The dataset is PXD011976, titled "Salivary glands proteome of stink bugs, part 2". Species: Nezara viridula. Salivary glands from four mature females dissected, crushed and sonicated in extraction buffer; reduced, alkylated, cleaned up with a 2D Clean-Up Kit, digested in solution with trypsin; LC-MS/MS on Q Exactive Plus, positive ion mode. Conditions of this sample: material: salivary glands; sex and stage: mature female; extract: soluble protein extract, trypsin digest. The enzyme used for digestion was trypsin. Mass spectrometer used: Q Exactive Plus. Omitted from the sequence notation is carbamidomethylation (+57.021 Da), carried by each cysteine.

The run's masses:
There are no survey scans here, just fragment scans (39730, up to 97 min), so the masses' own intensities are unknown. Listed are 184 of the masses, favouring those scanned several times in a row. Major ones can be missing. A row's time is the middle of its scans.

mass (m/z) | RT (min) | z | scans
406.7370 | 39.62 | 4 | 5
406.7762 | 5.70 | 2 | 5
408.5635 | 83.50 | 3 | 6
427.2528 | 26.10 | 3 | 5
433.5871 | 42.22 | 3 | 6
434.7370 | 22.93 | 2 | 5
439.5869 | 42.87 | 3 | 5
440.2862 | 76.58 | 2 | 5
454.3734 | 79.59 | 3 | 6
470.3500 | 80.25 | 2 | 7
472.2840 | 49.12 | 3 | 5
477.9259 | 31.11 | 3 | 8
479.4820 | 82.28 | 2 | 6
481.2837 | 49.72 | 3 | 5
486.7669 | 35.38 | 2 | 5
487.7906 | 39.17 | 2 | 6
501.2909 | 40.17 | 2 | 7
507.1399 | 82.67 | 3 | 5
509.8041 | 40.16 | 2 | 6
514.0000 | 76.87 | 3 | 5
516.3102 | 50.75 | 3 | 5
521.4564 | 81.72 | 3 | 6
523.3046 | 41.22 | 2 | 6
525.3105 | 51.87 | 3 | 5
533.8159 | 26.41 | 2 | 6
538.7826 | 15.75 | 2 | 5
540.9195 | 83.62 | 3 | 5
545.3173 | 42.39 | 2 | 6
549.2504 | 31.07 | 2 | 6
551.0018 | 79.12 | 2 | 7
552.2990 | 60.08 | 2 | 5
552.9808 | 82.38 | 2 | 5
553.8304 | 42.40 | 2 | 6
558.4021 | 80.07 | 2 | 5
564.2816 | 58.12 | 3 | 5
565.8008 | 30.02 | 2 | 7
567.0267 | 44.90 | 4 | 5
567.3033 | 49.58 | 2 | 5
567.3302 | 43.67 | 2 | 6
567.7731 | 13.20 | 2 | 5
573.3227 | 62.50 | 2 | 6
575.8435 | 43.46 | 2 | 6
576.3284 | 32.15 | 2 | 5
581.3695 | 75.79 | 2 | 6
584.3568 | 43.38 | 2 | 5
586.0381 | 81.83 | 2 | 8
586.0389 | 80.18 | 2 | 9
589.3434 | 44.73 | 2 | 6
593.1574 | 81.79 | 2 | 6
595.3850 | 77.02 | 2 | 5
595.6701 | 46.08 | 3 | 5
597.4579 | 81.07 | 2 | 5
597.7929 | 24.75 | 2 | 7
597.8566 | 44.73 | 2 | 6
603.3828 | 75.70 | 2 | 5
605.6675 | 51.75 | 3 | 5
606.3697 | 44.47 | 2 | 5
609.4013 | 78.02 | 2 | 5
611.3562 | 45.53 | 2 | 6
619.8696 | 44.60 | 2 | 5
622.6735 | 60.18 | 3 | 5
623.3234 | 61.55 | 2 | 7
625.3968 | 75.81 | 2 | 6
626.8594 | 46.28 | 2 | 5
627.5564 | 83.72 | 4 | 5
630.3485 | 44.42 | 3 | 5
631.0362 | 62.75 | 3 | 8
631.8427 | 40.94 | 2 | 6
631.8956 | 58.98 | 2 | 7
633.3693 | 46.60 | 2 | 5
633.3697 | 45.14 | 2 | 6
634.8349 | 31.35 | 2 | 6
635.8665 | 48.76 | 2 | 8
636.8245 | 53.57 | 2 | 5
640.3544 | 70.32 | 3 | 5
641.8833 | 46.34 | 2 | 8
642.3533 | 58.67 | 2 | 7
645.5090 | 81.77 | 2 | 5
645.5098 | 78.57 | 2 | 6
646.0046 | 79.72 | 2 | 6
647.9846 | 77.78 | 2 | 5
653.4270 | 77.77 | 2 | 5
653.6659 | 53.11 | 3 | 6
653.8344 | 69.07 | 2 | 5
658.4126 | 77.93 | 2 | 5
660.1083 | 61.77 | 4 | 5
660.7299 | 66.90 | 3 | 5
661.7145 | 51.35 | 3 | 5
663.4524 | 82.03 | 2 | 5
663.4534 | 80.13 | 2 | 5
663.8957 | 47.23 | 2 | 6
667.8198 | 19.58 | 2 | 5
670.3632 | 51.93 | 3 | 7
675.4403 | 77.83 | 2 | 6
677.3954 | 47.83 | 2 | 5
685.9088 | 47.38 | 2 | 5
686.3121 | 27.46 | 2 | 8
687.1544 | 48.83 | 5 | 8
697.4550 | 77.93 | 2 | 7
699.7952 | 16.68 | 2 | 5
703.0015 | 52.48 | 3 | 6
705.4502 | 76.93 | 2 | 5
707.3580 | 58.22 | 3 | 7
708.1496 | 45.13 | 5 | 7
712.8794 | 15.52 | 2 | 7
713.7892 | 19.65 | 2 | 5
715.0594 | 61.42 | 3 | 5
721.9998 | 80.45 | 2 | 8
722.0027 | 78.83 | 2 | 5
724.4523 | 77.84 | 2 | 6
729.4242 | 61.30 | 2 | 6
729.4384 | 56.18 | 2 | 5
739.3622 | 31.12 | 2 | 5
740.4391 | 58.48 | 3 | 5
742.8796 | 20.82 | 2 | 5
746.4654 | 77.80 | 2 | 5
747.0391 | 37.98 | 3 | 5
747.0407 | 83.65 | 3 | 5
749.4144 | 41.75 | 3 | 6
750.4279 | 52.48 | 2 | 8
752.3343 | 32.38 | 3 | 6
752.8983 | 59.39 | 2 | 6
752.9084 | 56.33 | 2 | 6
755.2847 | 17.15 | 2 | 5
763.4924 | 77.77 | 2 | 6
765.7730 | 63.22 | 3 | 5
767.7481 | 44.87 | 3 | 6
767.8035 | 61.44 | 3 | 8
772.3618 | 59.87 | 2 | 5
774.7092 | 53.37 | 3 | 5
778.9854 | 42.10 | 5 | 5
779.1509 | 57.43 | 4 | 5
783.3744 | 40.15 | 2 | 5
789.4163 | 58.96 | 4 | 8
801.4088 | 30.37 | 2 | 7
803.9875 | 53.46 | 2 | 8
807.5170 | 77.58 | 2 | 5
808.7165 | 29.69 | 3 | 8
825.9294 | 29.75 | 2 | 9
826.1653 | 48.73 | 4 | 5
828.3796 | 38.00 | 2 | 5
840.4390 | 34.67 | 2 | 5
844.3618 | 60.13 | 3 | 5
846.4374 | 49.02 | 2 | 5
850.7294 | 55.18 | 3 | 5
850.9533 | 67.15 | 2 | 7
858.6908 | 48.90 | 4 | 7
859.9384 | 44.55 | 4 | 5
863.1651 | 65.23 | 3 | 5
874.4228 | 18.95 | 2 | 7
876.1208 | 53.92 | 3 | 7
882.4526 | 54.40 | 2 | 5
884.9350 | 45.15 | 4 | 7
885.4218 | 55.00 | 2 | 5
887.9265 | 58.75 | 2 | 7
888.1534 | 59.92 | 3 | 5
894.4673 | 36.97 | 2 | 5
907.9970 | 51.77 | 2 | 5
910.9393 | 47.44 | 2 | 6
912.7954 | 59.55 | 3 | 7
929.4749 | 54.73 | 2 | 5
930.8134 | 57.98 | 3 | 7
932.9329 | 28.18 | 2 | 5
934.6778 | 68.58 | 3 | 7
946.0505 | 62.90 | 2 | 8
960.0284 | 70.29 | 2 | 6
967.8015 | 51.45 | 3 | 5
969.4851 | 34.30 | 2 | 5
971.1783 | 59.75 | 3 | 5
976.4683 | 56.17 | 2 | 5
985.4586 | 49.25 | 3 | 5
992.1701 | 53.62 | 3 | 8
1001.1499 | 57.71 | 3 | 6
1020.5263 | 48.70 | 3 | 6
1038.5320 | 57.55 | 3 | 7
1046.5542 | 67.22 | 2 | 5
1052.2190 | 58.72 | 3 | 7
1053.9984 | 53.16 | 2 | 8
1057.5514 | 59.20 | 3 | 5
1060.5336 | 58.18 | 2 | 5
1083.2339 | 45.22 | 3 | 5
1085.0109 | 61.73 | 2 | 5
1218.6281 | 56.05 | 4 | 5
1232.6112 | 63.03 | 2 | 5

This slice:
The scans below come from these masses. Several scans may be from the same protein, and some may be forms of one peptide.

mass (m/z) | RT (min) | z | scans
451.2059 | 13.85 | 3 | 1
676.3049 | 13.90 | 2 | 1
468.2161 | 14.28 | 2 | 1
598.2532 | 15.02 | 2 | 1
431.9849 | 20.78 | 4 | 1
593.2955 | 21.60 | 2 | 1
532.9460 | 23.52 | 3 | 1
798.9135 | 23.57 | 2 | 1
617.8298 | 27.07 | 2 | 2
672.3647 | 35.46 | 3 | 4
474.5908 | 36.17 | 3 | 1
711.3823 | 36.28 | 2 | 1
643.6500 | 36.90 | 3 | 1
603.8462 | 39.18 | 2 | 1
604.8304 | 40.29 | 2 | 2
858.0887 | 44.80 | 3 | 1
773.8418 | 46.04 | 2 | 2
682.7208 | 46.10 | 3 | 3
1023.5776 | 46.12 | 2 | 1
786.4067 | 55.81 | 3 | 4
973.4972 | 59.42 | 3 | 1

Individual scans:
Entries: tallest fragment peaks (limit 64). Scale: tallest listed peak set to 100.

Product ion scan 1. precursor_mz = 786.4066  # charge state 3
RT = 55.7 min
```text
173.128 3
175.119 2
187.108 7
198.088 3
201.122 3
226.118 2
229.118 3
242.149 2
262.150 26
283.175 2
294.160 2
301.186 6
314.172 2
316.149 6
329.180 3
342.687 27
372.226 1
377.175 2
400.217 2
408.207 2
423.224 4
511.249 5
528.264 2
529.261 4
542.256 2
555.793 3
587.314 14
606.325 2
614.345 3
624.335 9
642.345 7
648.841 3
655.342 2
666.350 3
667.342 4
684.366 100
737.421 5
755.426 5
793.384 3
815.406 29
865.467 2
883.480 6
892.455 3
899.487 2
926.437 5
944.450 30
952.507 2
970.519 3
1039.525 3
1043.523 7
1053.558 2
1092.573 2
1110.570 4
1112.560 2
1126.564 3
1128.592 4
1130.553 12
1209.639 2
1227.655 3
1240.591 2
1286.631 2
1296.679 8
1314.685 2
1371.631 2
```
Peaks accounted for: 684.366 (y6+); 944.450 (y8+); 815.406 (y7+); 342.687 (y6++); 262.150 (y2+); 587.314 (y5+); 1130.553 (y10+); 624.335 (b7-H2O+); 1296.679 (b14-H2O+); 642.345 (b7+); 1043.523 (y9+); 187.108 (int VS); 301.186 (a4+); 316.149 (int SVE); 883.480 (b9+); 755.426 (b8+); 511.249 (b6-H2O+); 926.437 (y8-H2O+); 737.421 (b8-H2O+); 529.261 (b6+); 423.224 (int PPLD); 1110.570 (b12-H2O+); 667.342 (y6-NH3+); 1128.592 (b12+); 1227.655 (b13+); 793.384 (y15-NH3++); 329.180 (b4+); 198.088 (b3-H2O+); 229.118 (int VE); 614.345 (a7+); 201.122 (int VE-CO); 970.519 (b10+); 666.350 (y6-H2O+); 242.149 (int LQ); 1314.685 (b14+); 377.175 (y3+); 1053.558 (b11-H2O+); 408.207 (y7++); 1209.639 (b13-H2O+); 175.119 (y1+); 1286.631 (y12+); 314.172 (int IAE); 952.507 (b10-H2O+); 400.217 (b5+); 865.467 (b9-H2O+); 294.160 (y5++); 372.226 (a5+)
Suggested sequence: GTGIAEILQSTGVSVEMPPLDSR (secure, 99%)
Source protein: K Homology domain-containing protein (NEZAVI_LOCUS5212, A0A9P0H3T1)

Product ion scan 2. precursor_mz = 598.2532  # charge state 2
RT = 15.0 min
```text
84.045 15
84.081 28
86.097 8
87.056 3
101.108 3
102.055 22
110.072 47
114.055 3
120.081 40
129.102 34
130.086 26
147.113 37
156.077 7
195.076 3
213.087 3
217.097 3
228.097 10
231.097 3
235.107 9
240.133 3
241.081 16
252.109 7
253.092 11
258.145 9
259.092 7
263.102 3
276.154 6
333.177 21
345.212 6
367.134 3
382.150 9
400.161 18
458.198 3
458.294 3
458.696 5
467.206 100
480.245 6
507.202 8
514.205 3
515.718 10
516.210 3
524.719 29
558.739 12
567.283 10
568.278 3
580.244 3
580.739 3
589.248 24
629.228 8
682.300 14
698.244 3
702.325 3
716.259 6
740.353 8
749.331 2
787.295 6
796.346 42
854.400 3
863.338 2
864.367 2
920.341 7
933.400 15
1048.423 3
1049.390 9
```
Peaks accounted for: 467.206 (y8++); 110.072 (imm. H); 796.346 (y7+); 120.081 (imm. F); 147.113 (y1+); 129.102 (y1-H2O+); 524.719 (y9++); 84.081 (imm. K-NH3); 130.086 (y1-NH3+); 589.248 (precursor-H2O++); 102.055 (imm. E); 333.177 (y3+); 400.161 (b3+); 84.045 (imm. E-H2O); 933.400 (y8+); 682.300 (y6+); 253.092 (int DH); 567.283 (y5+); 515.718 (y9-H2O++); 235.107 (a2+); 382.150 (b3-H2O+); 258.145 (y2-H2O+); 1049.390 (b9+); 629.228 (b5+); 252.109 (int HN); 920.341 (b8+); 480.245 (y4+); 716.259 (b6+); 276.154 (y2+); 458.696 (y8-NH3++); 514.205 (b4+); 263.102 (b2+); 1048.423 (y9+); 698.244 (b6-H2O+); 367.134 (int DHN); 516.210 (y9-NH3++); 458.198 (y8-H2O++); 101.108 (imm. K); 87.056 (imm. N); 863.338 (b7+)
Suggested sequence: FDHNDSFGEK (secure, 99%)
Source protein: K Homology domain-containing protein (NEZAVI_LOCUS5212, A0A9P0H3T1)

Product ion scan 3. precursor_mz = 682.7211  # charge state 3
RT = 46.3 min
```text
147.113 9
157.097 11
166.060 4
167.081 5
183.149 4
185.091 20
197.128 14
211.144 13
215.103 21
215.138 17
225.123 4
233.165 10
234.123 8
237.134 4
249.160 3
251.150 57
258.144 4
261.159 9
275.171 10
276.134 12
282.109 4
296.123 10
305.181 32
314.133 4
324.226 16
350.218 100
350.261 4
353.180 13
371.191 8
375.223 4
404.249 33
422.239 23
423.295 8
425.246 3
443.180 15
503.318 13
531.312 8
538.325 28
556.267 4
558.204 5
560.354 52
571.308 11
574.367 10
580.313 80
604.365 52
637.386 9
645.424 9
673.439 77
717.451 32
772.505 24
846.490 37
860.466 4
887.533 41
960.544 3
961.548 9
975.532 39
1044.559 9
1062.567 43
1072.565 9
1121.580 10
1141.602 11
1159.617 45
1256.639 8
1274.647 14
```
Peaks accounted for: 350.218 (b3+); 580.313 (y11++); 673.439 (b6+); 251.150 (b2+); 604.365 (y6+); 560.354 (b5+); 1159.617 (y11+); 1062.567 (y10+); 887.533 (b8+); 975.532 (y9+); 846.490 (y8+); 404.249 (y4+); 305.181 (y3+); 717.451 (y7+); 538.325 (int PLIVD); 772.505 (b7+); 215.103 (int VD); 185.091 (int PS); 215.138 (int IT); 324.226 (int PLI); 197.128 (int VP); 1274.647 (y12+); 503.318 (y5+); 211.144 (int PL); 157.097 (int VG); 571.308 (y11-H2O++); 1141.602 (y11-H2O+); 296.123 (int PSE-H2O); 1044.559 (y10-H2O+); 147.113 (y1+); 1256.639 (y12-H2O+); 423.295 (int VPLI); 167.081 (int PS-H2O); 258.144 (int VGT); 183.149 (int PL-CO); 314.133 (int PSE); 237.134 (int HV)
Suggested sequence: IHVPLIVDPSEEITVVGTK (secure, 99%)
Source protein: K Homology domain-containing protein (NEZAVI_LOCUS5212, A0A9P0H3T1)

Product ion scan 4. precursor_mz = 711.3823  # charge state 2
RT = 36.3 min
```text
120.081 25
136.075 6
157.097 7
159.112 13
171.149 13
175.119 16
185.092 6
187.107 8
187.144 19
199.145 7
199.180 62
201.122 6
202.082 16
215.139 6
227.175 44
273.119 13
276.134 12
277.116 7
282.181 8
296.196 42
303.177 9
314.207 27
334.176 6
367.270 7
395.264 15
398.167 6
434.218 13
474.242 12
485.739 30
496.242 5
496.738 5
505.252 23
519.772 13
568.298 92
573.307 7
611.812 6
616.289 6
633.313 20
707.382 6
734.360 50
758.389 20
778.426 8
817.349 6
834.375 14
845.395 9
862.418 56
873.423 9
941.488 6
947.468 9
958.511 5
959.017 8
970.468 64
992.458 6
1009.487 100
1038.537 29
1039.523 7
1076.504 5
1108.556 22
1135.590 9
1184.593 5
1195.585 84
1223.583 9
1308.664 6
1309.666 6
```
Peaks accounted for: 1009.487 (y8+); 1195.585 (y10+); 199.180 (a2+); 862.418 (y7+); 734.360 (y6+); 227.175 (b2+); 296.196 (b3-H2O+); 314.207 (b3+); 120.081 (imm. F); 505.252 (y4+); 1108.556 (y9+); 633.313 (y5+); 175.119 (y1+); 395.264 (b4-H2O+); 434.218 (y3+); 159.112 (int SV-CO); 276.134 (int FQ); 303.177 (y2+); 845.395 (y7-NH3+); 187.107 (int SV); 1309.666 (y11+ isotope); 1308.664 (y11+); 334.176 (int SVF); 992.458 (y8-NH3+); 616.289 (y5-NH3+); 496.738 (y8-NH3++); 496.242 (y8-H2O++)
Suggested sequence: ILSVFQTQAMQR (secure, 99%)
Source protein: K Homology domain-containing protein (NEZAVI_LOCUS5212, A0A9P0H3T1)
Likely co-fragmented peptide: ISSPPYAQVFASR/2 at m/z 711.87, with 201.122 (b2+); 707.382 (y6+); 941.488 (y8+); 1038.537 (y9+); 1135.590 (y10+)

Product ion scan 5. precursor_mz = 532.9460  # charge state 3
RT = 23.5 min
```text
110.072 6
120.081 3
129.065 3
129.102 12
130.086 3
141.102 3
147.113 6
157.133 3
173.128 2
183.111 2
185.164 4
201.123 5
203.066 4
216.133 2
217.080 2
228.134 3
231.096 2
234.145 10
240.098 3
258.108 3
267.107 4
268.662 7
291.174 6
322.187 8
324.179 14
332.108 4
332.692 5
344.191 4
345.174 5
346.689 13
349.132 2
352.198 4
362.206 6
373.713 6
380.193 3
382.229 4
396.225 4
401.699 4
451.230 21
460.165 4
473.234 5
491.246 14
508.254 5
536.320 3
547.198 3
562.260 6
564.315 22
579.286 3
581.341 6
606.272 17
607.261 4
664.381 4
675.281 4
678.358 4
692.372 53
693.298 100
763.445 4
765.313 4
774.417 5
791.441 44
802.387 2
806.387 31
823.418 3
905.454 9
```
Peaks accounted for: 693.298 (y6+); 692.372 (b6+); 791.441 (b7+); 806.387 (y7+); 564.315 (b5+); 451.230 (b4+); 606.272 (y5+); 491.246 (y4+); 346.689 (b6++); 129.102 (y1-H2O+); 234.145 (y2+); 905.454 (y8+); 322.187 (b3+); 147.113 (y1+); 110.072 (imm. H); 362.206 (y3+); 473.234 (y4-H2O+); 508.254 (y9-H2O++); 201.123 (int IS); 345.174 (y3-NH3+); 774.417 (b7-NH3+); 396.225 (b7++); 332.108 (int SDE); 267.107 (int HE); 344.191 (y3-H2O+); 460.165 (int SDEQ); 203.066 (int SD); 664.381 (a6+); 763.445 (a7+); 130.086 (y1-NH3+); 157.133 (a2+); 380.193 (int IHE); 536.320 (a5+); 258.108 (int EQ); 228.134 (int QV); 240.098 (int EQ-H2O); 173.128 (int IS-CO); 216.133 (y2-H2O+); 183.111 (int IS-H2O)
Suggested sequence: AIHEIQVISDEQSK (secure, 99%)
Source protein: K Homology domain-containing protein (NEZAVI_LOCUS5212, A0A9P0H3T1)

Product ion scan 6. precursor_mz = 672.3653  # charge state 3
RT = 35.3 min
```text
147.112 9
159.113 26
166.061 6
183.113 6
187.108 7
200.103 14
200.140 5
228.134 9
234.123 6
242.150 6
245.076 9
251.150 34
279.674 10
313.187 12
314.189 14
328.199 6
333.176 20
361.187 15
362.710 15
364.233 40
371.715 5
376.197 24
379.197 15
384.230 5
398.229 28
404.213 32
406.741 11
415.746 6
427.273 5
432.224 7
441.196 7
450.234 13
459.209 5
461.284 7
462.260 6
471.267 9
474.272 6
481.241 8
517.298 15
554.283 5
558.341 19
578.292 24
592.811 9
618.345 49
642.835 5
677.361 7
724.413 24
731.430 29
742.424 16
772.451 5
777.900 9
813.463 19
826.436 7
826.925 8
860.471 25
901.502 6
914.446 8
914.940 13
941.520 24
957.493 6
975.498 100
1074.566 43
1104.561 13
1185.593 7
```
Peaks accounted for: 975.498 (y9+); 618.345 (y6+); 1074.566 (y10+); 364.233 (b3+); 251.150 (b2+); 404.213 (y4+); 731.430 (y7+); 398.229 (b8-H2O++); 860.471 (y8+); 724.413 (b7-H2O+); 941.520 (b9+); 578.292 (int PPPSAQ); 333.176 (y3+); 813.463 (b8+); 558.341 (b5+); 742.424 (b7+); 362.710 (b7-H2O++); 379.197 (int PPPS); 517.298 (y5+); 200.103 (int AQ); 450.234 (int PPPSA); 279.674 (b5++); 592.811 (y11-H2O++); 228.134 (int QV); 471.267 (b9++); 777.900 (y15++); 245.076 (int DE); 147.112 (y1+); 481.241 (int PPSAQ); 826.436 (y16++); 461.284 (b4+); 1185.593 (y11-NH3+); 462.260 (b9-H2O++); 328.199 (b6++); 242.150 (int IAG); 957.493 (y9-H2O+); 200.140 (int QV-CO); 642.835 (b12++); 459.209 (int DEIT); 371.715 (b7++)
Suggested sequence: IHIPPPSAQVDEITIAGEK (secure, 99%)
Source protein: K Homology domain-containing protein (NEZAVI_LOCUS5212, A0A9P0H3T1)

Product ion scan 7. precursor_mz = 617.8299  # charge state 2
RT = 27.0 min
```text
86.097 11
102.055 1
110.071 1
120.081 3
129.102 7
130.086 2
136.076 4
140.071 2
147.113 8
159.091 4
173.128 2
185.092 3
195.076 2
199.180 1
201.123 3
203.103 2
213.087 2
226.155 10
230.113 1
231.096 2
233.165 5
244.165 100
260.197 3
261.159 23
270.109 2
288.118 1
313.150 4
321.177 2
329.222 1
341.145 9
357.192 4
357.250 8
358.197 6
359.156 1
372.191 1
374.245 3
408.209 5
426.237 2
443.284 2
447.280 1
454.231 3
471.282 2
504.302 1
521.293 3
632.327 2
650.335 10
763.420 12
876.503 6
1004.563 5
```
Peaks accounted for: 763.420 (y7+); 86.097 (imm. L/I); 650.335 (y6+); 341.145 (b4-H2O+); 147.113 (y1+); 129.102 (y1-H2O+); 876.503 (y8+); 1004.563 (y10+); 408.209 (y4+); 521.293 (y5+); 454.231 (b5-H2O+); 203.103 (a2+); 270.109 (b3-H2O+); 213.087 (b2-H2O+); 321.177 (y3+); 130.086 (y1-NH3+); 231.096 (b2+); 632.327 (y6-H2O+); 102.055 (a1+); 288.118 (b3+); 359.156 (b4+); 230.113 (int TGA)
Suggested sequence: ETGALIEISSSK (secure, 99%)
Source protein: K Homology domain-containing protein (NEZAVI_LOCUS5212, A0A9P0H3T1)

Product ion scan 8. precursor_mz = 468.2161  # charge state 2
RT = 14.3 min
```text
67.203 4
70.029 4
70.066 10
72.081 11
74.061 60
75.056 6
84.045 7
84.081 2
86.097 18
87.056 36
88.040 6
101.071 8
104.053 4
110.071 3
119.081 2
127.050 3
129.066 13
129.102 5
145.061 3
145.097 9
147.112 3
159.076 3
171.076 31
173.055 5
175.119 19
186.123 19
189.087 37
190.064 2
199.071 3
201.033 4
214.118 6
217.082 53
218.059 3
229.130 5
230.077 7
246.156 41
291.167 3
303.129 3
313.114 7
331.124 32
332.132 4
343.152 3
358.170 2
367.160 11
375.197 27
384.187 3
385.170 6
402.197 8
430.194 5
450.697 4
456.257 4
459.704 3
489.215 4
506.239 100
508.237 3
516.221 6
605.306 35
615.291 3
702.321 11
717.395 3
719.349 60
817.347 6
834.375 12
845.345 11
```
Peaks accounted for: 506.239 (y4+); 719.349 (y6+); 74.061 (a1+); 217.082 (b2+); 246.156 (y2+); 189.087 (a2+); 87.056 (imm. N); 605.306 (y5+); 331.124 (b3+); 375.197 (y3+); 186.123 (int NV-CO); 175.119 (y1+); 834.375 (y7+); 702.321 (y6-NH3+); 72.081 (imm. V); 402.197 (a4+); 84.045 (imm. E-H2O); 313.114 (b3-H2O+); 230.077 (int DN); 214.118 (int NV); 88.040 (imm. D); 817.347 (y7-NH3+); 430.194 (b4+); 229.130 (y2-NH3+); 104.053 (imm. M); 489.215 (y4-NH3+); 459.704 (precursor-NH3++); 199.071 (b2-H2O+); 303.129 (a3+); 358.170 (y3-NH3+)
Suggested sequence: TDNVMEAR (secure, 99%)
Source protein: K Homology domain-containing protein (NEZAVI_LOCUS5212, A0A9P0H3T1)

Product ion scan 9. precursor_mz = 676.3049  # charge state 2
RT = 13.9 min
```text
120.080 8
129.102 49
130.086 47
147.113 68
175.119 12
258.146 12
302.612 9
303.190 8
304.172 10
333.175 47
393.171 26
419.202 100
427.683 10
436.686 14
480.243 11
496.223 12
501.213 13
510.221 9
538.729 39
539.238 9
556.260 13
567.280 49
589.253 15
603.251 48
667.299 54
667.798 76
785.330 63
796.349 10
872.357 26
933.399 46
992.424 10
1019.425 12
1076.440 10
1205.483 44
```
Compared with scan 2, the neutral mass is about 156.10 Da heavier. Recurring here: that scan's y1+, y3+, y4+, y5+, y7+ and y8+. Shifted by that mass: that scan's b2+ to 419.202 (b3+ here), b3+ to 556.260 (b4+ here), b5+ to 785.330 (b6+ here), b6+ to 872.357 (b7+ here), b7+ to 1019.425 (b8+ here).
Peaks accounted for: 419.202 (b3+); 667.798 (precursor-NH3++); 147.113 (y1+); 785.330 (b6+); 667.299 (precursor-H2O++); 129.102 (y1-H2O+); 567.280 (y5+); 603.251 (b10++); 333.175 (y3+); 130.086 (y1-NH3+); 933.399 (y8+); 1205.483 (b10+); 538.729 (b9++); 393.171 (b6++); 872.357 (b7+); 589.253 (y10-H2O++); 436.686 (b7++); 556.260 (b4+); 501.213 (b8-H2O++); 258.146 (y2-H2O+); 1019.425 (b8+); 480.243 (y4+); 427.683 (b7-H2O++); 304.172 (b2+); 1076.440 (b9+); 796.349 (y7+); 510.221 (b8++); 539.238 (b4-NH3+); 120.080 (imm. F)
Suggested sequence: RFDHNDSFGEK (secure, 99%)
Source protein: K Homology domain-containing protein (NEZAVI_LOCUS5212, A0A9P0H3T1)

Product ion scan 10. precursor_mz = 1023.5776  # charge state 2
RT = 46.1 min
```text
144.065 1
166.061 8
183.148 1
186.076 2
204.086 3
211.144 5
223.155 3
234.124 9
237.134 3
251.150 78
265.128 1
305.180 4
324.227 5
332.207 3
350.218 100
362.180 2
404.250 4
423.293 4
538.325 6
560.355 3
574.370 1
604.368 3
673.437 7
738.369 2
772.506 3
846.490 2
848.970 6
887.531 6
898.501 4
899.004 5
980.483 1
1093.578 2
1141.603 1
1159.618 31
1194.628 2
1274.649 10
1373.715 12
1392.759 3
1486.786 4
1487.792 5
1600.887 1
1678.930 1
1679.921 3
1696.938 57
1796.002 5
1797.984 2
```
Same neutral mass as scan 3, at another charge and at about the same time. Shared peaks include that scan's b7+, b8+, y3+, y4+, y6+, y8+, y11+ and y12+.
Peaks accounted for: 350.218 (b3+); 251.150 (b2+); 1696.938 (y16+); 1159.618 (y11+); 1373.715 (y13+); 1274.649 (y12+); 673.437 (b6+); 538.325 (int PLIVD); 887.531 (b8+); 848.970 (y16++); 211.144 (int PL); 1796.002 (y17+); 899.004 (y17++ isotope); 324.227 (int PLI); 1487.792 (y14+ isotope); 423.293 (int VPLI); 1486.786 (y14+); 305.180 (y3+); 898.501 (y17++); 404.250 (y4+); 332.207 (b3-H2O+); 223.155 (a2+); 237.134 (int HV); 604.368 (y6+); 772.506 (b7+); 1679.921 (y16-NH3+); 560.355 (b5+); 846.490 (y8+); 1141.603 (y11-H2O+); 1678.930 (y16-H2O+); 183.148 (int PL-CO)
Suggested sequence: IHVPLIVDPSEEITVVGTK (secure, 99%)
Source protein: K Homology domain-containing protein (NEZAVI_LOCUS5212, A0A9P0H3T1)

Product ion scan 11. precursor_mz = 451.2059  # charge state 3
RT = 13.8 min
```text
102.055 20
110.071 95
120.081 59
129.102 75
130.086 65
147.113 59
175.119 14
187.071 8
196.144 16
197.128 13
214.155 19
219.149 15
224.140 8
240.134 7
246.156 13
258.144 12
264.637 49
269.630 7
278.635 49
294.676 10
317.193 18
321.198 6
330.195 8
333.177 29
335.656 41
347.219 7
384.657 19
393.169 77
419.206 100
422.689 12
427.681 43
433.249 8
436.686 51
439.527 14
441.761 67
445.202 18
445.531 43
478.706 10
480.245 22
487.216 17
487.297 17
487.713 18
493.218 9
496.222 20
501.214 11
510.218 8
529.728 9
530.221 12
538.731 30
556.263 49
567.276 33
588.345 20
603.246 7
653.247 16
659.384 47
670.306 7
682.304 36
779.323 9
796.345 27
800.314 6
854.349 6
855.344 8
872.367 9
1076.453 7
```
The same neutral mass as scan 9, in a different charge state and at about the same time. Shared peaks include scan 9's b9+, b9++, b10++, y1+, y3+, y4+, y5+ and y7+.
Peaks accounted for: 419.206 (b3+); 110.071 (imm. H); 393.169 (b6++); 129.102 (y1-H2O+); 130.086 (y1-NH3+); 147.113 (y1+); 120.081 (imm. F); 436.686 (b7++); 278.635 (b4++); 556.263 (b4+); 445.531 (precursor-NH3+++); 427.681 (b7-H2O++); 335.656 (b5++); 682.304 (y6+); 567.276 (y5+); 538.731 (b9++); 333.177 (y3+); 796.345 (y7+); 480.245 (y4+); 102.055 (imm. E); 384.657 (b6-NH3++); 445.202 (precursor-H2O+++); 530.221 (b9-NH3++); 258.144 (y2-H2O+); 501.214 (b8-H2O++); 529.728 (b9-H2O++); 872.367 (b7+); 779.323 (y7-NH3+); 187.071 (int GE); 510.218 (b8++); 855.344 (b7-NH3+); 603.246 (b10++); 670.306 (b5+); 1076.453 (b9+); 269.630 (b4-H2O++); 854.349 (b7-H2O+)
Suggested sequence: RFDHNDSFGEK (secure, 99%)
Source protein: K Homology domain-containing protein (NEZAVI_LOCUS5212, A0A9P0H3T1)

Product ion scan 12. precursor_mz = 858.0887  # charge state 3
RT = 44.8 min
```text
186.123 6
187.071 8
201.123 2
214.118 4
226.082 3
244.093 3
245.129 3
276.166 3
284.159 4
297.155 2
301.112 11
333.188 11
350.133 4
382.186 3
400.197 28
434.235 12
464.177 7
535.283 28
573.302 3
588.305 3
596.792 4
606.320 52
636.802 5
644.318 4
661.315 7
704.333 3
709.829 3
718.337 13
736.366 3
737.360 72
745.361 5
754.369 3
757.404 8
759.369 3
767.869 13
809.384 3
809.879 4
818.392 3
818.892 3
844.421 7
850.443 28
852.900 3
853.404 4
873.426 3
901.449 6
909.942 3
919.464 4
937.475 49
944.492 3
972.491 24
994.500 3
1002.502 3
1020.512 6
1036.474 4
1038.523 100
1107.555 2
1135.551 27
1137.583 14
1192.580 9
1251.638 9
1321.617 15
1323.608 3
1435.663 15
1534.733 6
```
Peaks accounted for: 1038.523 (y10+); 737.360 (y7+); 606.320 (y6+); 937.475 (y9+); 400.197 (b3+); 535.283 (y5+); 850.443 (y8+); 1135.551 (b10+); 972.491 (b9+); 1435.663 (b13+); 1321.617 (b12+); 1137.583 (y11+); 767.869 (b14++); 718.337 (b13++); 434.235 (y4+); 333.188 (y3+); 301.112 (int GEN); 1251.638 (y12+); 1192.580 (b11+); 757.404 (b6+); 187.071 (int GE); 661.315 (b12++); 464.177 (int YGEN); 901.449 (b8+); 1020.512 (y10-H2O+); 186.123 (int NV-CO); 1534.733 (b14+); 919.464 (y9-H2O+); 350.133 (int YGE); 644.318 (b5+); 214.118 (int NV); 853.404 (b16-H2O++ isotope); 596.792 (b11++); 809.879 (b15-NH3++); 818.892 (b15++ isotope); 382.186 (b3-H2O+); 226.082 (int EN-H2O); 244.093 (int EN); 588.305 (y6-H2O+); 944.492 (a9+); 852.900 (b16-H2O++); 245.129 (b2-H2O+); 276.166 (y2+); 809.384 (b15-H2O++); 818.392 (b15++); 909.942 (b17-NH3++); 573.302 (int PFLSGA); 201.123 (int LS); 1107.555 (a10+)
Suggested sequence: VYHPFLSGAYGENVTSLMATTGTR (secure, 99%)
Source protein: K Homology domain-containing protein (NEZAVI_LOCUS5212, A0A9P0H3T1)

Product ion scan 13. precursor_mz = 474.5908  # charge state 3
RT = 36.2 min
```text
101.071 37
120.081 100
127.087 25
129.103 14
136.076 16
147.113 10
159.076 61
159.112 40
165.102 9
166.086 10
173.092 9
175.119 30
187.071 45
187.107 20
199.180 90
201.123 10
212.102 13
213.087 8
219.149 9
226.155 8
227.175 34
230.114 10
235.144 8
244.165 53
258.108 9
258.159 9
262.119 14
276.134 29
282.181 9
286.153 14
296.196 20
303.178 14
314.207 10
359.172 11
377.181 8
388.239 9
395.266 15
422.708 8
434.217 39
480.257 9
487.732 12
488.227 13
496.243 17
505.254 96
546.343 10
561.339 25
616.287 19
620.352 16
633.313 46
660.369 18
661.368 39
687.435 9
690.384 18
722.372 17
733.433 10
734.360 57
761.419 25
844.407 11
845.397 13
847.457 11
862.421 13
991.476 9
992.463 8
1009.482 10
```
The same neutral mass as scan 4, in a different charge state and at about the same time. The peaks in common include scan 4's y1+, y2+, y3+, y4+, y5+, y6+, y7+ and y8+.
Peaks accounted for: 120.081 (imm. F); 505.254 (y4+); 199.180 (a2+); 734.360 (y6+); 633.313 (y5+); 159.112 (int SV-CO); 434.217 (y3+); 101.071 (imm. Q); 227.175 (b2+); 175.119 (y1+); 276.134 (int FQ); 187.107 (int SV); 296.196 (b3-H2O+); 616.287 (y5-NH3+); 496.243 (y8-H2O++); 395.266 (b4-H2O+); 286.153 (y2-NH3+); 303.178 (y2+); 845.397 (y7-NH3+); 862.421 (y7+); 488.227 (y4-NH3+); 212.102 (int QT-H2O); 844.407 (y7-H2O+); 359.172 (y6-NH3++); 201.123 (int LS); 1009.482 (y8+); 314.207 (b3+); 230.114 (int QT); 991.476 (y8-H2O+); 992.463 (y8-NH3+); 377.181 (int FQT); 422.708 (y7-H2O++)
Suggested sequence: ILSVFQTQAMQR (secure, 99%)
Source protein: K Homology domain-containing protein (NEZAVI_LOCUS5212, A0A9P0H3T1)

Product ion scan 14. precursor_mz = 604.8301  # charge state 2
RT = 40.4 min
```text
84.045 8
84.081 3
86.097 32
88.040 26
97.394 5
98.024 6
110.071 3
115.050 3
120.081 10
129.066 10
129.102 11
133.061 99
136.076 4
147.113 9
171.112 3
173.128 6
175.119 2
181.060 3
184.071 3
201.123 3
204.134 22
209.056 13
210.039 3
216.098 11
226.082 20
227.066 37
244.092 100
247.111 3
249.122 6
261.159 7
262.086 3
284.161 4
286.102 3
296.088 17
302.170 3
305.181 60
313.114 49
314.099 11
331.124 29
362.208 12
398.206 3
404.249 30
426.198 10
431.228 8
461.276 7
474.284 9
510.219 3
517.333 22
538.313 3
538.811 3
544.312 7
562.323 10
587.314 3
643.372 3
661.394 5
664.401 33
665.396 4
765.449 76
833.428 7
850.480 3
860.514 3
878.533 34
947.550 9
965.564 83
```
Peaks accounted for: 244.092 (b2+); 965.564 (y9+); 765.449 (y7+); 305.181 (y3+); 313.114 (b3-H2O+); 227.066 (b2-NH3+); 878.533 (y8+); 664.401 (y6+); 86.097 (imm. L/I); 404.249 (y4+); 331.124 (b3+); 88.040 (a1+); 517.333 (y5+); 204.134 (y2+); 226.082 (b2-H2O+); 362.208 (int LTF); 314.099 (b3-NH3+); 129.102 (y1-H2O+); 216.098 (a2+); 426.198 (b4-H2O+); 120.081 (imm. F); 474.284 (y9-H2O++); 947.550 (y9-H2O+); 147.113 (y1+); 84.045 (imm. Q-NH3); 261.159 (int FL); 461.276 (int TFLV); 249.122 (int TF); 173.128 (int SL-CO); 284.161 (int SLT-H2O); 860.514 (y8-H2O+); 84.081 (imm. K-NH3); 201.123 (int SL); 538.811 (y10-H2O++ isotope); 538.313 (y10-H2O++); 302.170 (int SLT)
Suggested sequence: DQSLTFLVTGK (secure, 99%)
Source protein: K Homology domain-containing protein (NEZAVI_LOCUS5212, A0A9P0H3T1)

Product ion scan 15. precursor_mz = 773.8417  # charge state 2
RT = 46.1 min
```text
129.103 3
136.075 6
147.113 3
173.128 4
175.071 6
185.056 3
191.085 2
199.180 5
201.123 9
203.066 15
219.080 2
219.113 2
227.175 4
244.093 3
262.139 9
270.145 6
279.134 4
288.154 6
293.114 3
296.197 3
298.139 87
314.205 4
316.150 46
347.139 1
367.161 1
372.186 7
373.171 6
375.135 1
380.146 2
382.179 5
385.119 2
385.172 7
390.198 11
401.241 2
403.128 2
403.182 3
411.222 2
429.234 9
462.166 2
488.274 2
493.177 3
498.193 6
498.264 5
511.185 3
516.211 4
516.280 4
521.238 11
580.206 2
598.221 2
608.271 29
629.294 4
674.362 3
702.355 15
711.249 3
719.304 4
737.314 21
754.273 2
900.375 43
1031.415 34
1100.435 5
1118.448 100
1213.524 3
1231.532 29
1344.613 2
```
Peaks accounted for: 1118.448 (y9+); 298.139 (b3-H2O+); 316.150 (b3+); 900.375 (y7+); 1031.415 (y8+); 1231.532 (y10+); 608.271 (y5+); 737.314 (y6+); 203.066 (b2+); 390.198 (y3+); 521.238 (y4+); 262.139 (y2+); 201.123 (int SL); 429.234 (b4+); 372.186 (y3-H2O+); 373.171 (y3-NH3+); 136.075 (imm. Y); 288.154 (a3+); 175.071 (a2+); 1100.435 (y9-H2O+); 199.180 (int LL-CO); 719.304 (y6-H2O+); 314.205 (int SLL); 227.175 (int LL); 516.211 (y8++); 629.294 (b6-H2O+); 173.128 (int SL-CO); 296.197 (int SLL-H2O); 147.113 (y1+); 185.056 (b2-H2O+); 1213.524 (y10-H2O+); 129.103 (y1-H2O+); 293.114 (int YE); 511.185 (int SMYE); 244.093 (int QD); 191.085 (int SM-CO); 401.241 (a4+); 219.080 (int SM); 411.222 (b4-H2O+); 380.146 (int YES); 462.166 (int SMQD); 1344.613 (y11+); 375.135 (int MQD); 347.139 (int SMQ)
Suggested sequence: DSLLSMYESMQDK (secure, 99%)
Source protein: K Homology domain-containing protein (NEZAVI_LOCUS5212, A0A9P0H3T1)

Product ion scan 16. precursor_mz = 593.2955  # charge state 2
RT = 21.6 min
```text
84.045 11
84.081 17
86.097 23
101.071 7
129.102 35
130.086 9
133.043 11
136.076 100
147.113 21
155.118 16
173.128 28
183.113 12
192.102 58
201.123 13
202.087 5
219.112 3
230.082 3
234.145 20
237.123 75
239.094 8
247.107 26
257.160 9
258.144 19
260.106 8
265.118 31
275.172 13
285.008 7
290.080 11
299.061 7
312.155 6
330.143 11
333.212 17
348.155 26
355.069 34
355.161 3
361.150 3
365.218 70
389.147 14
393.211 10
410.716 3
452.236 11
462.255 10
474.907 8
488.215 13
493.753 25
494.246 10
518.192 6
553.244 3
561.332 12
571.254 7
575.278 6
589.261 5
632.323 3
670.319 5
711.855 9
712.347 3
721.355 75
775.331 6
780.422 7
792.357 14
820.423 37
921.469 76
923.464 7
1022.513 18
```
Peaks accounted for: 136.076 (imm. Y); 921.469 (y8+); 721.355 (y6+); 237.123 (a2+); 820.423 (y7+); 129.102 (y1-H2O+); 265.118 (b2+); 173.128 (int TV-CO); 348.155 (b3-H2O+); 247.107 (b2-H2O+); 147.113 (y1+); 234.145 (y2+); 1022.513 (y9+); 333.212 (y3+); 84.081 (imm. K-NH3); 389.147 (int CVE); 201.123 (int TV); 488.215 (int VCVE); 183.113 (int TV-H2O); 84.045 (imm. E-H2O); 133.043 (imm. C(cam)); 452.236 (y8-H2O++); 462.255 (y4+); 130.086 (y1-NH3+); 260.106 (int VC); 410.716 (y7++)
Suggested sequence: YTTVCVEVSK (secure, 99%)
Source protein: K Homology domain-containing protein (NEZAVI_LOCUS5212, A0A9P0H3T1)

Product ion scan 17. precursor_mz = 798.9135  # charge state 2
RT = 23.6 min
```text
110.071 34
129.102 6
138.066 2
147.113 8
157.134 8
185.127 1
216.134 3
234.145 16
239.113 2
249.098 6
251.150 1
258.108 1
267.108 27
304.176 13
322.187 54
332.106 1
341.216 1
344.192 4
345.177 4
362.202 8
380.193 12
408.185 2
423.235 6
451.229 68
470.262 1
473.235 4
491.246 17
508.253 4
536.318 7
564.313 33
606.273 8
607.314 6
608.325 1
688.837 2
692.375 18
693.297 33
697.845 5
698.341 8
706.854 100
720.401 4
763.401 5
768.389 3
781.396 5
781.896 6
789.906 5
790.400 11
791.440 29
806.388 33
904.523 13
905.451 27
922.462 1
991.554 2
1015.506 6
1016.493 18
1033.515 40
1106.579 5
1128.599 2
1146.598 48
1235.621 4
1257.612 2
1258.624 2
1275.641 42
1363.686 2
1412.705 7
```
Same neutral mass as scan 5, in a different charge state and at about the same time. Recurring here: that scan's y1+, y2+, y3+, y4+, y5+, y6+, y7+ and y8+.
Peaks accounted for: 706.854 (y12++); 451.229 (b4+); 322.187 (b3+); 1146.598 (y10+); 1275.641 (y11+); 1033.515 (y9+); 110.071 (imm. H); 693.297 (y6+); 564.313 (b5+); 806.388 (y7+); 791.440 (b7+); 905.451 (y8+); 267.108 (int HE); 1016.493 (y9-NH3+); 692.375 (b6+); 491.246 (y4+); 234.145 (y2+); 904.523 (b8+); 304.176 (b3-H2O+); 380.193 (int IHE); 790.400 (precursor-NH3++); 147.113 (y1+); 157.134 (a2+); 362.202 (y3+); 698.341 (y12-NH3++); 606.273 (y5+); 536.318 (a5+); 1412.705 (y12+); 129.102 (y1-H2O+); 249.098 (int HE-H2O); 423.235 (a4+); 1015.506 (y9-H2O+); 697.845 (y12-H2O++); 789.906 (precursor-H2O++); 763.401 (y13++); 1106.579 (b10+); 508.253 (y9-H2O++); 345.177 (y3-NH3+); 473.235 (y4-H2O+); 344.192 (y3-H2O+); 1235.621 (b11+); 216.134 (y2-H2O+); 239.113 (int HE-CO); 1258.624 (y11-NH3+); 1363.686 (b12+); 991.554 (b9+); 332.106 (int SDE); 258.108 (int EQ); 185.127 (b2+); 341.216 (int IQV); 470.262 (int EIQV); 251.150 (int IH)
Suggested sequence: AIHEIQVISDEQSK (secure, 99%)
Source protein: K Homology domain-containing protein (NEZAVI_LOCUS5212, A0A9P0H3T1)

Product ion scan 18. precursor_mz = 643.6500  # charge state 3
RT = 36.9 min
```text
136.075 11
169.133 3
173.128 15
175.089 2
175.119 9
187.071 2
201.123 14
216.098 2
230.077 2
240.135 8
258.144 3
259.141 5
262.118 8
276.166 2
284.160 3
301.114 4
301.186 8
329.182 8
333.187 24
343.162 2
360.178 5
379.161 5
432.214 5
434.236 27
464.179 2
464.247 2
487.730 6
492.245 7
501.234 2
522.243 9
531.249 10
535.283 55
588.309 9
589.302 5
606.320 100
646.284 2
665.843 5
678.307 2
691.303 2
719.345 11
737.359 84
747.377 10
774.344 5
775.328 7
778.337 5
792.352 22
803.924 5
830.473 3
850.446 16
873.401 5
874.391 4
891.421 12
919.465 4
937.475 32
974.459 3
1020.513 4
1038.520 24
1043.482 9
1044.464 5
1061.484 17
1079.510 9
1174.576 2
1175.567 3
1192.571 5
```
Relative to scan 12, this peptide measures about 643.32 Da lighter. Shared peaks include that scan's y3+, y4+, y5+, y6+, y7+, y8+, y9+ and y10+. Moved by the same mass: scan 12's b9+ to 329.182 (b4+ here), b10+ to 492.245 (b5+ here), b12+ to 678.307 (b7+ here), b13+ to 792.352 (b8+ here), b14+ to 891.421 (b9+ here).
Peaks accounted for: 606.320 (y6+); 737.359 (y7+); 535.283 (y5+); 937.475 (y9+); 434.236 (y4+); 1038.520 (y10+); 333.187 (y3+); 792.352 (b8+); 1061.484 (b11-H2O+); 850.446 (y8+); 173.128 (a2+); 201.123 (b2+); 891.421 (b9+); 719.345 (y14++); 136.075 (imm. Y); 588.309 (y6-H2O+); 175.119 (y1+); 329.182 (b4+); 240.135 (b3-H2O+); 301.186 (a4+); 775.328 (b8-NH3+); 492.245 (b5+); 774.344 (b8-H2O+); 1192.571 (b12+); 379.161 (int SGAY); 360.178 (y7-H2O++); 873.401 (b9-H2O+); 259.141 (y2-NH3+); 301.114 (int GEN); 919.465 (y9-H2O+); 1020.513 (y10-H2O+); 874.391 (b9-NH3+); 258.144 (b3+); 1175.567 (b12-NH3+); 974.459 (b10-H2O+); 1174.576 (b12-H2O+); 216.098 (int SGA); 343.162 (int ENV); 187.071 (int GE); 464.179 (int YGEN); 464.247 (a5+); 678.307 (b7+); 276.166 (y2+)
Suggested sequence: LSGAYGENVTSLMATTGTR (secure, 99%)
Source protein: K Homology domain-containing protein (NEZAVI_LOCUS5212, A0A9P0H3T1)

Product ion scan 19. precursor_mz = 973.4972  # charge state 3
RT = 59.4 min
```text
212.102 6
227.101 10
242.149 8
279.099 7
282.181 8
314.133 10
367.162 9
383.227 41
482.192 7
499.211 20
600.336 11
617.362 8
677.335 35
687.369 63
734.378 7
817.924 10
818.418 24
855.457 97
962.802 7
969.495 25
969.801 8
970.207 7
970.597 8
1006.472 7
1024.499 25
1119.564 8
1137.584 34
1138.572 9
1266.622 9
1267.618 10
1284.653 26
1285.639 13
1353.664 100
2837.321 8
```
Peaks accounted for: 1353.664 (y14+); 855.457 (y9+); 687.369 (y7+); 677.335 (y14++); 1137.584 (b9+); 1284.653 (b10+); 969.495 (y10+); 1024.499 (b8+); 499.211 (int PESAN); 600.336 (b5-NH3+); 314.133 (int PES); 1267.618 (b10-NH3+); 227.101 (int PE); 817.924 (y17++); 1119.564 (b9-H2O+); 242.149 (b2+); 617.362 (b5+); 282.181 (int PAL); 279.099 (int YD); 212.102 (int NP)
Suggested sequence: QLLYVYDELFPALPESANPAPASDLGK (probable, 90%)
Source protein: K Homology domain-containing protein (NEZAVI_LOCUS5212, A0A9P0H3T1)

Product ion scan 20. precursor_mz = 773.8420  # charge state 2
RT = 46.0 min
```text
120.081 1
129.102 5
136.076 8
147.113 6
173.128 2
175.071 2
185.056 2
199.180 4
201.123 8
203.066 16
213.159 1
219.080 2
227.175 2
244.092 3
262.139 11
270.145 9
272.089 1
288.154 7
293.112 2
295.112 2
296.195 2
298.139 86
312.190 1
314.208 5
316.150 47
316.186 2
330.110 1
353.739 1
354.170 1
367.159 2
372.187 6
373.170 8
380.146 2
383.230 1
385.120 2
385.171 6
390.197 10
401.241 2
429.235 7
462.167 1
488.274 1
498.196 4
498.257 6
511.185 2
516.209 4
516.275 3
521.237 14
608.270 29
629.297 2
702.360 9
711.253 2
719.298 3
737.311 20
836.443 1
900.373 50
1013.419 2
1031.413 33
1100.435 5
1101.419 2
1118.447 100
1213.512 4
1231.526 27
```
Same precursor as scan 15 and at about the same time. Recurring here: scan 15's y4+, y5+, y6+, y7+, y8+, y8++, y9+ and y10+.
Peaks accounted for: 1118.447 (y9+); 298.139 (b3-H2O+); 900.373 (y7+); 316.150 (b3+); 1031.413 (y8+); 608.270 (y5+); 1231.526 (y10+); 737.311 (y6+); 203.066 (b2+); 521.237 (y4+); 262.139 (y2+); 390.197 (y3+); 373.170 (y3-NH3+); 136.076 (imm. Y); 201.123 (int SL); 288.154 (a3+); 429.235 (b4+); 372.187 (y3-H2O+); 147.113 (y1+); 498.257 (b5-H2O+); 129.102 (y1-H2O+); 314.208 (int SLL); 1100.435 (y9-H2O+); 516.209 (y8++); 199.180 (int LL-CO); 1213.512 (y10-H2O+); 244.092 (int QD); 719.298 (y6-H2O+); 296.195 (int SLL-H2O); 175.071 (a2+); 185.056 (b2-H2O+); 511.185 (int SMYE); 173.128 (int SL-CO); 1101.419 (y9-NH3+); 629.297 (b6-H2O+); 401.241 (a4+); 219.080 (int SM); 227.175 (int LL); 293.112 (int YE); 295.112 (int MY); 380.146 (int YES); 462.167 (int SMQD)
Suggested sequence: DSLLSMYESMQDK (secure, 99%)
Source protein: K Homology domain-containing protein (NEZAVI_LOCUS5212, A0A9P0H3T1)

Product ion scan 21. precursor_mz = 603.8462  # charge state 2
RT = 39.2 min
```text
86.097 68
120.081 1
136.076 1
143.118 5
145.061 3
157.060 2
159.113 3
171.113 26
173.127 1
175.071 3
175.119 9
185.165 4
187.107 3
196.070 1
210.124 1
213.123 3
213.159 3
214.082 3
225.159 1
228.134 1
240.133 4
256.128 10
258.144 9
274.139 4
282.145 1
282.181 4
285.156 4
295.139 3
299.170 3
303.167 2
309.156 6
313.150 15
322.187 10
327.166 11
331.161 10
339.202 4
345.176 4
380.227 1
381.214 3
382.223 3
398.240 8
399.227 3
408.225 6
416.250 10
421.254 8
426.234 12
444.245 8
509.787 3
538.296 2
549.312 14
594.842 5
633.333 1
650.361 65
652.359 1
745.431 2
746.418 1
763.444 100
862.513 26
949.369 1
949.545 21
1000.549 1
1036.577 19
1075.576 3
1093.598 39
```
Peaks accounted for: 763.444 (y6+); 86.097 (imm. L/I); 650.361 (y5+); 1093.598 (y10+); 171.113 (b2+); 862.513 (y7+); 949.545 (y8+); 1036.577 (y9+); 549.312 (y4+); 426.234 (b5-H2O+); 327.166 (b4-H2O+); 256.128 (int SSV-H2O); 322.187 (y2+); 416.250 (a5+); 331.161 (int GSSV); 175.119 (y1+); 258.144 (b3+); 421.254 (y3+); 444.245 (b5+); 594.842 (precursor-H2O++); 143.118 (a2+); 274.139 (int SSV); 240.133 (b3-H2O+); 345.176 (b4+); 185.165 (int VI-CO); 213.159 (int VI); 145.061 (int GS); 509.787 (y9-H2O++); 175.071 (int SS); 187.107 (int SV); 159.113 (int SV-CO); 382.223 (y6++); 745.431 (y6-H2O+); 157.060 (int SS-H2O); 538.296 (y10-H2O++); 633.333 (y5-NH3+); 228.134 (int QV); 120.081 (imm. F); 746.418 (y6-NH3+)
Suggested sequence: IGSSVITQVFR (secure, 99%)
Source protein: K Homology domain-containing protein (NEZAVI_LOCUS5212, A0A9P0H3T1)

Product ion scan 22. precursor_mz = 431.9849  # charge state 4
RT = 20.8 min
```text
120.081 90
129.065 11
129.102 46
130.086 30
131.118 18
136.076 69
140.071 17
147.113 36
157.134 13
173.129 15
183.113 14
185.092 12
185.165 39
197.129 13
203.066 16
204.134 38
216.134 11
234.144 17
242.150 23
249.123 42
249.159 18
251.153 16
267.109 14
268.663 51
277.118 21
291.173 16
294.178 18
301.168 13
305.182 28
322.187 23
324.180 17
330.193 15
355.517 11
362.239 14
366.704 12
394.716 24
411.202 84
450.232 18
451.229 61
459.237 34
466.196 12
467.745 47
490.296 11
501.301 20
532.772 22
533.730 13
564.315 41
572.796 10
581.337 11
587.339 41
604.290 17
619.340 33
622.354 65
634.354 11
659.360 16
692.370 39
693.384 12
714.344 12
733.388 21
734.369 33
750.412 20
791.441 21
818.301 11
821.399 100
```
Relative to scan 5, the neutral mass is about 128.09 Da heavier. Shared peaks include that scan's b3+, b4+, b5+, b6+, b7+ and y1+. Moved by the same mass: that scan's y2+ to 362.239 (y3+ here), y3+ to 490.296 (y4+ here), y4+ to 619.340 (y5+ here), y5+ to 734.369 (y6+ here), y6+ to 821.399 (y7+ here).
Peaks accounted for: 821.399 (y7+); 411.202 (y7++); 451.229 (b4+); 467.745 (y8++); 129.102 (y1-H2O+); 564.315 (b5+); 692.370 (b6+); 147.113 (y1+); 734.369 (y6+); 619.340 (y5+); 130.086 (y1-NH3+); 322.187 (b3+); 791.441 (b7+); 362.239 (y3+); 301.168 (y5-H2O++); 157.134 (a2+); 490.296 (y4+); 572.796 (y10-NH3++)
Suggested sequence: AIHEIQVISDEQSKK (secure, 99%)
Source protein: K Homology domain-containing protein (NEZAVI_LOCUS5212, A0A9P0H3T1)

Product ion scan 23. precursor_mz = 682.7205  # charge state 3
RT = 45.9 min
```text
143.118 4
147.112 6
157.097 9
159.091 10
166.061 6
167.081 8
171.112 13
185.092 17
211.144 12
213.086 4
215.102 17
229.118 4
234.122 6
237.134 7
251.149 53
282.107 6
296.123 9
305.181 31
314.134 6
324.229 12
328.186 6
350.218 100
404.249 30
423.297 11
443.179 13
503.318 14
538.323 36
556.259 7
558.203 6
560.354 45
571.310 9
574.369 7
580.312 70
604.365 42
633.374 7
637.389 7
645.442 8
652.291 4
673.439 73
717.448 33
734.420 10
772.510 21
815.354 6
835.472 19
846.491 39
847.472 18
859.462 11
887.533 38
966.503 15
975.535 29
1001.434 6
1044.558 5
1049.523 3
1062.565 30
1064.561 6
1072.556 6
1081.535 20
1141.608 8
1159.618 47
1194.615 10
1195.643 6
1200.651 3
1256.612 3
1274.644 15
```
The same neutral mass as scan 10, at another charge and at about the same time. Recurring here: scan 10's b7+, b8+, y3+, y4+, y6+, y8+, y11+ and y12+.
Peaks accounted for: 350.218 (b3+); 673.439 (b6+); 580.312 (y11++); 251.149 (b2+); 1159.618 (y11+); 560.354 (b5+); 604.365 (y6+); 846.491 (y8+); 887.533 (b8+); 538.323 (int PLIVD); 717.448 (y7+); 305.181 (y3+); 1062.565 (y10+); 404.249 (y4+); 975.535 (y9+); 772.510 (b7+); 185.092 (int PS); 215.102 (int VD); 1274.644 (y12+); 503.318 (y5+); 443.179 (int PSEE); 211.144 (int PL); 324.229 (int PLI); 423.297 (int VPLI); 157.097 (int VG); 571.310 (y11-H2O++); 296.123 (int PSE-H2O); 645.442 (a6+); 167.081 (int PS-H2O); 1141.608 (y11-H2O+); 556.259 (int PSEEI); 237.134 (int HV); 314.134 (int PSE); 147.112 (y1+); 328.186 (int IVD); 1044.558 (y10-H2O+); 213.086 (int DP); 1200.651 (b11+)
Suggested sequence: IHVPLIVDPSEEITVVGTK (secure, 99%)
Source protein: K Homology domain-containing protein (NEZAVI_LOCUS5212, A0A9P0H3T1)

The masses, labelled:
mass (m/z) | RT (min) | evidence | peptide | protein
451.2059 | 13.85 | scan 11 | RFDHNDSFGEK | K Homology domain-containing protein (A0A9P0H3T1)
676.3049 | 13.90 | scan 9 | RFDHNDSFGEK | K Homology domain-containing protein (A0A9P0H3T1)
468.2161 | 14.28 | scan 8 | TDNVMEAR | K Homology domain-containing protein (A0A9P0H3T1)
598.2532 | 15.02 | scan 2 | FDHNDSFGEK | K Homology domain-containing protein (A0A9P0H3T1)
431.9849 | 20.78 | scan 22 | AIHEIQVISDEQSKK | K Homology domain-containing protein (A0A9P0H3T1)
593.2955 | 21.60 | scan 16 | YTTVCVEVSK | K Homology domain-containing protein (A0A9P0H3T1)
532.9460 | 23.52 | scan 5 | AIHEIQVISDEQSK | K Homology domain-containing protein (A0A9P0H3T1)
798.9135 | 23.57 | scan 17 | AIHEIQVISDEQSK | K Homology domain-containing protein (A0A9P0H3T1)
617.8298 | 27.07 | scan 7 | ETGALIEISSSK | K Homology domain-containing protein (A0A9P0H3T1)
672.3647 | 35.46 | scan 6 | IHIPPPSAQVDEITIAGEK | K Homology domain-containing protein (A0A9P0H3T1)
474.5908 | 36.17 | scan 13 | ILSVFQTQAMQR | K Homology domain-containing protein (A0A9P0H3T1)
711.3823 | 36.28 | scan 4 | ILSVFQTQAMQR | K Homology domain-containing protein (A0A9P0H3T1)
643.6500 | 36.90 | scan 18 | LSGAYGENVTSLMATTGTR | K Homology domain-containing protein (A0A9P0H3T1)
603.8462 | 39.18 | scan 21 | IGSSVITQVFR | K Homology domain-containing protein (A0A9P0H3T1)
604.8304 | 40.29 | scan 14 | DQSLTFLVTGK | K Homology domain-containing protein (A0A9P0H3T1)
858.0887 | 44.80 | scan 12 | VYHPFLSGAYGENVTSLMATTGTR | K Homology domain-containing protein (A0A9P0H3T1)
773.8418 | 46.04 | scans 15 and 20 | DSLLSMYESMQDK | K Homology domain-containing protein (A0A9P0H3T1)
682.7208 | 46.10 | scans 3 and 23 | IHVPLIVDPSEEITVVGTK | K Homology domain-containing protein (A0A9P0H3T1)
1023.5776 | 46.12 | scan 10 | IHVPLIVDPSEEITVVGTK | K Homology domain-containing protein (A0A9P0H3T1)
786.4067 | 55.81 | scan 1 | GTGIAEILQSTGVSVEMPPLDSR | K Homology domain-containing protein (A0A9P0H3T1)
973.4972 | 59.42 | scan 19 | QLLYVYDELFPALPESANPAPASDLGK | K Homology domain-containing protein (A0A9P0H3T1)

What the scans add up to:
- Scans 1, 2, 3, 4, 5, 6, 7, 8, 9, 10, 11, 12, 13, 14, 15, 16, 17, 18, 19, 20, 21, 22 and 23: 17 peptides of K Homology domain-containing protein (NEZAVI_LOCUS5212, A0A9P0H3T1). These scans cover residues 11-37, 44-54, 61-71, 83-113, 116-127, 157-175, 181-195, 205-247, 255-277 and 288-310 of its 1236 residues.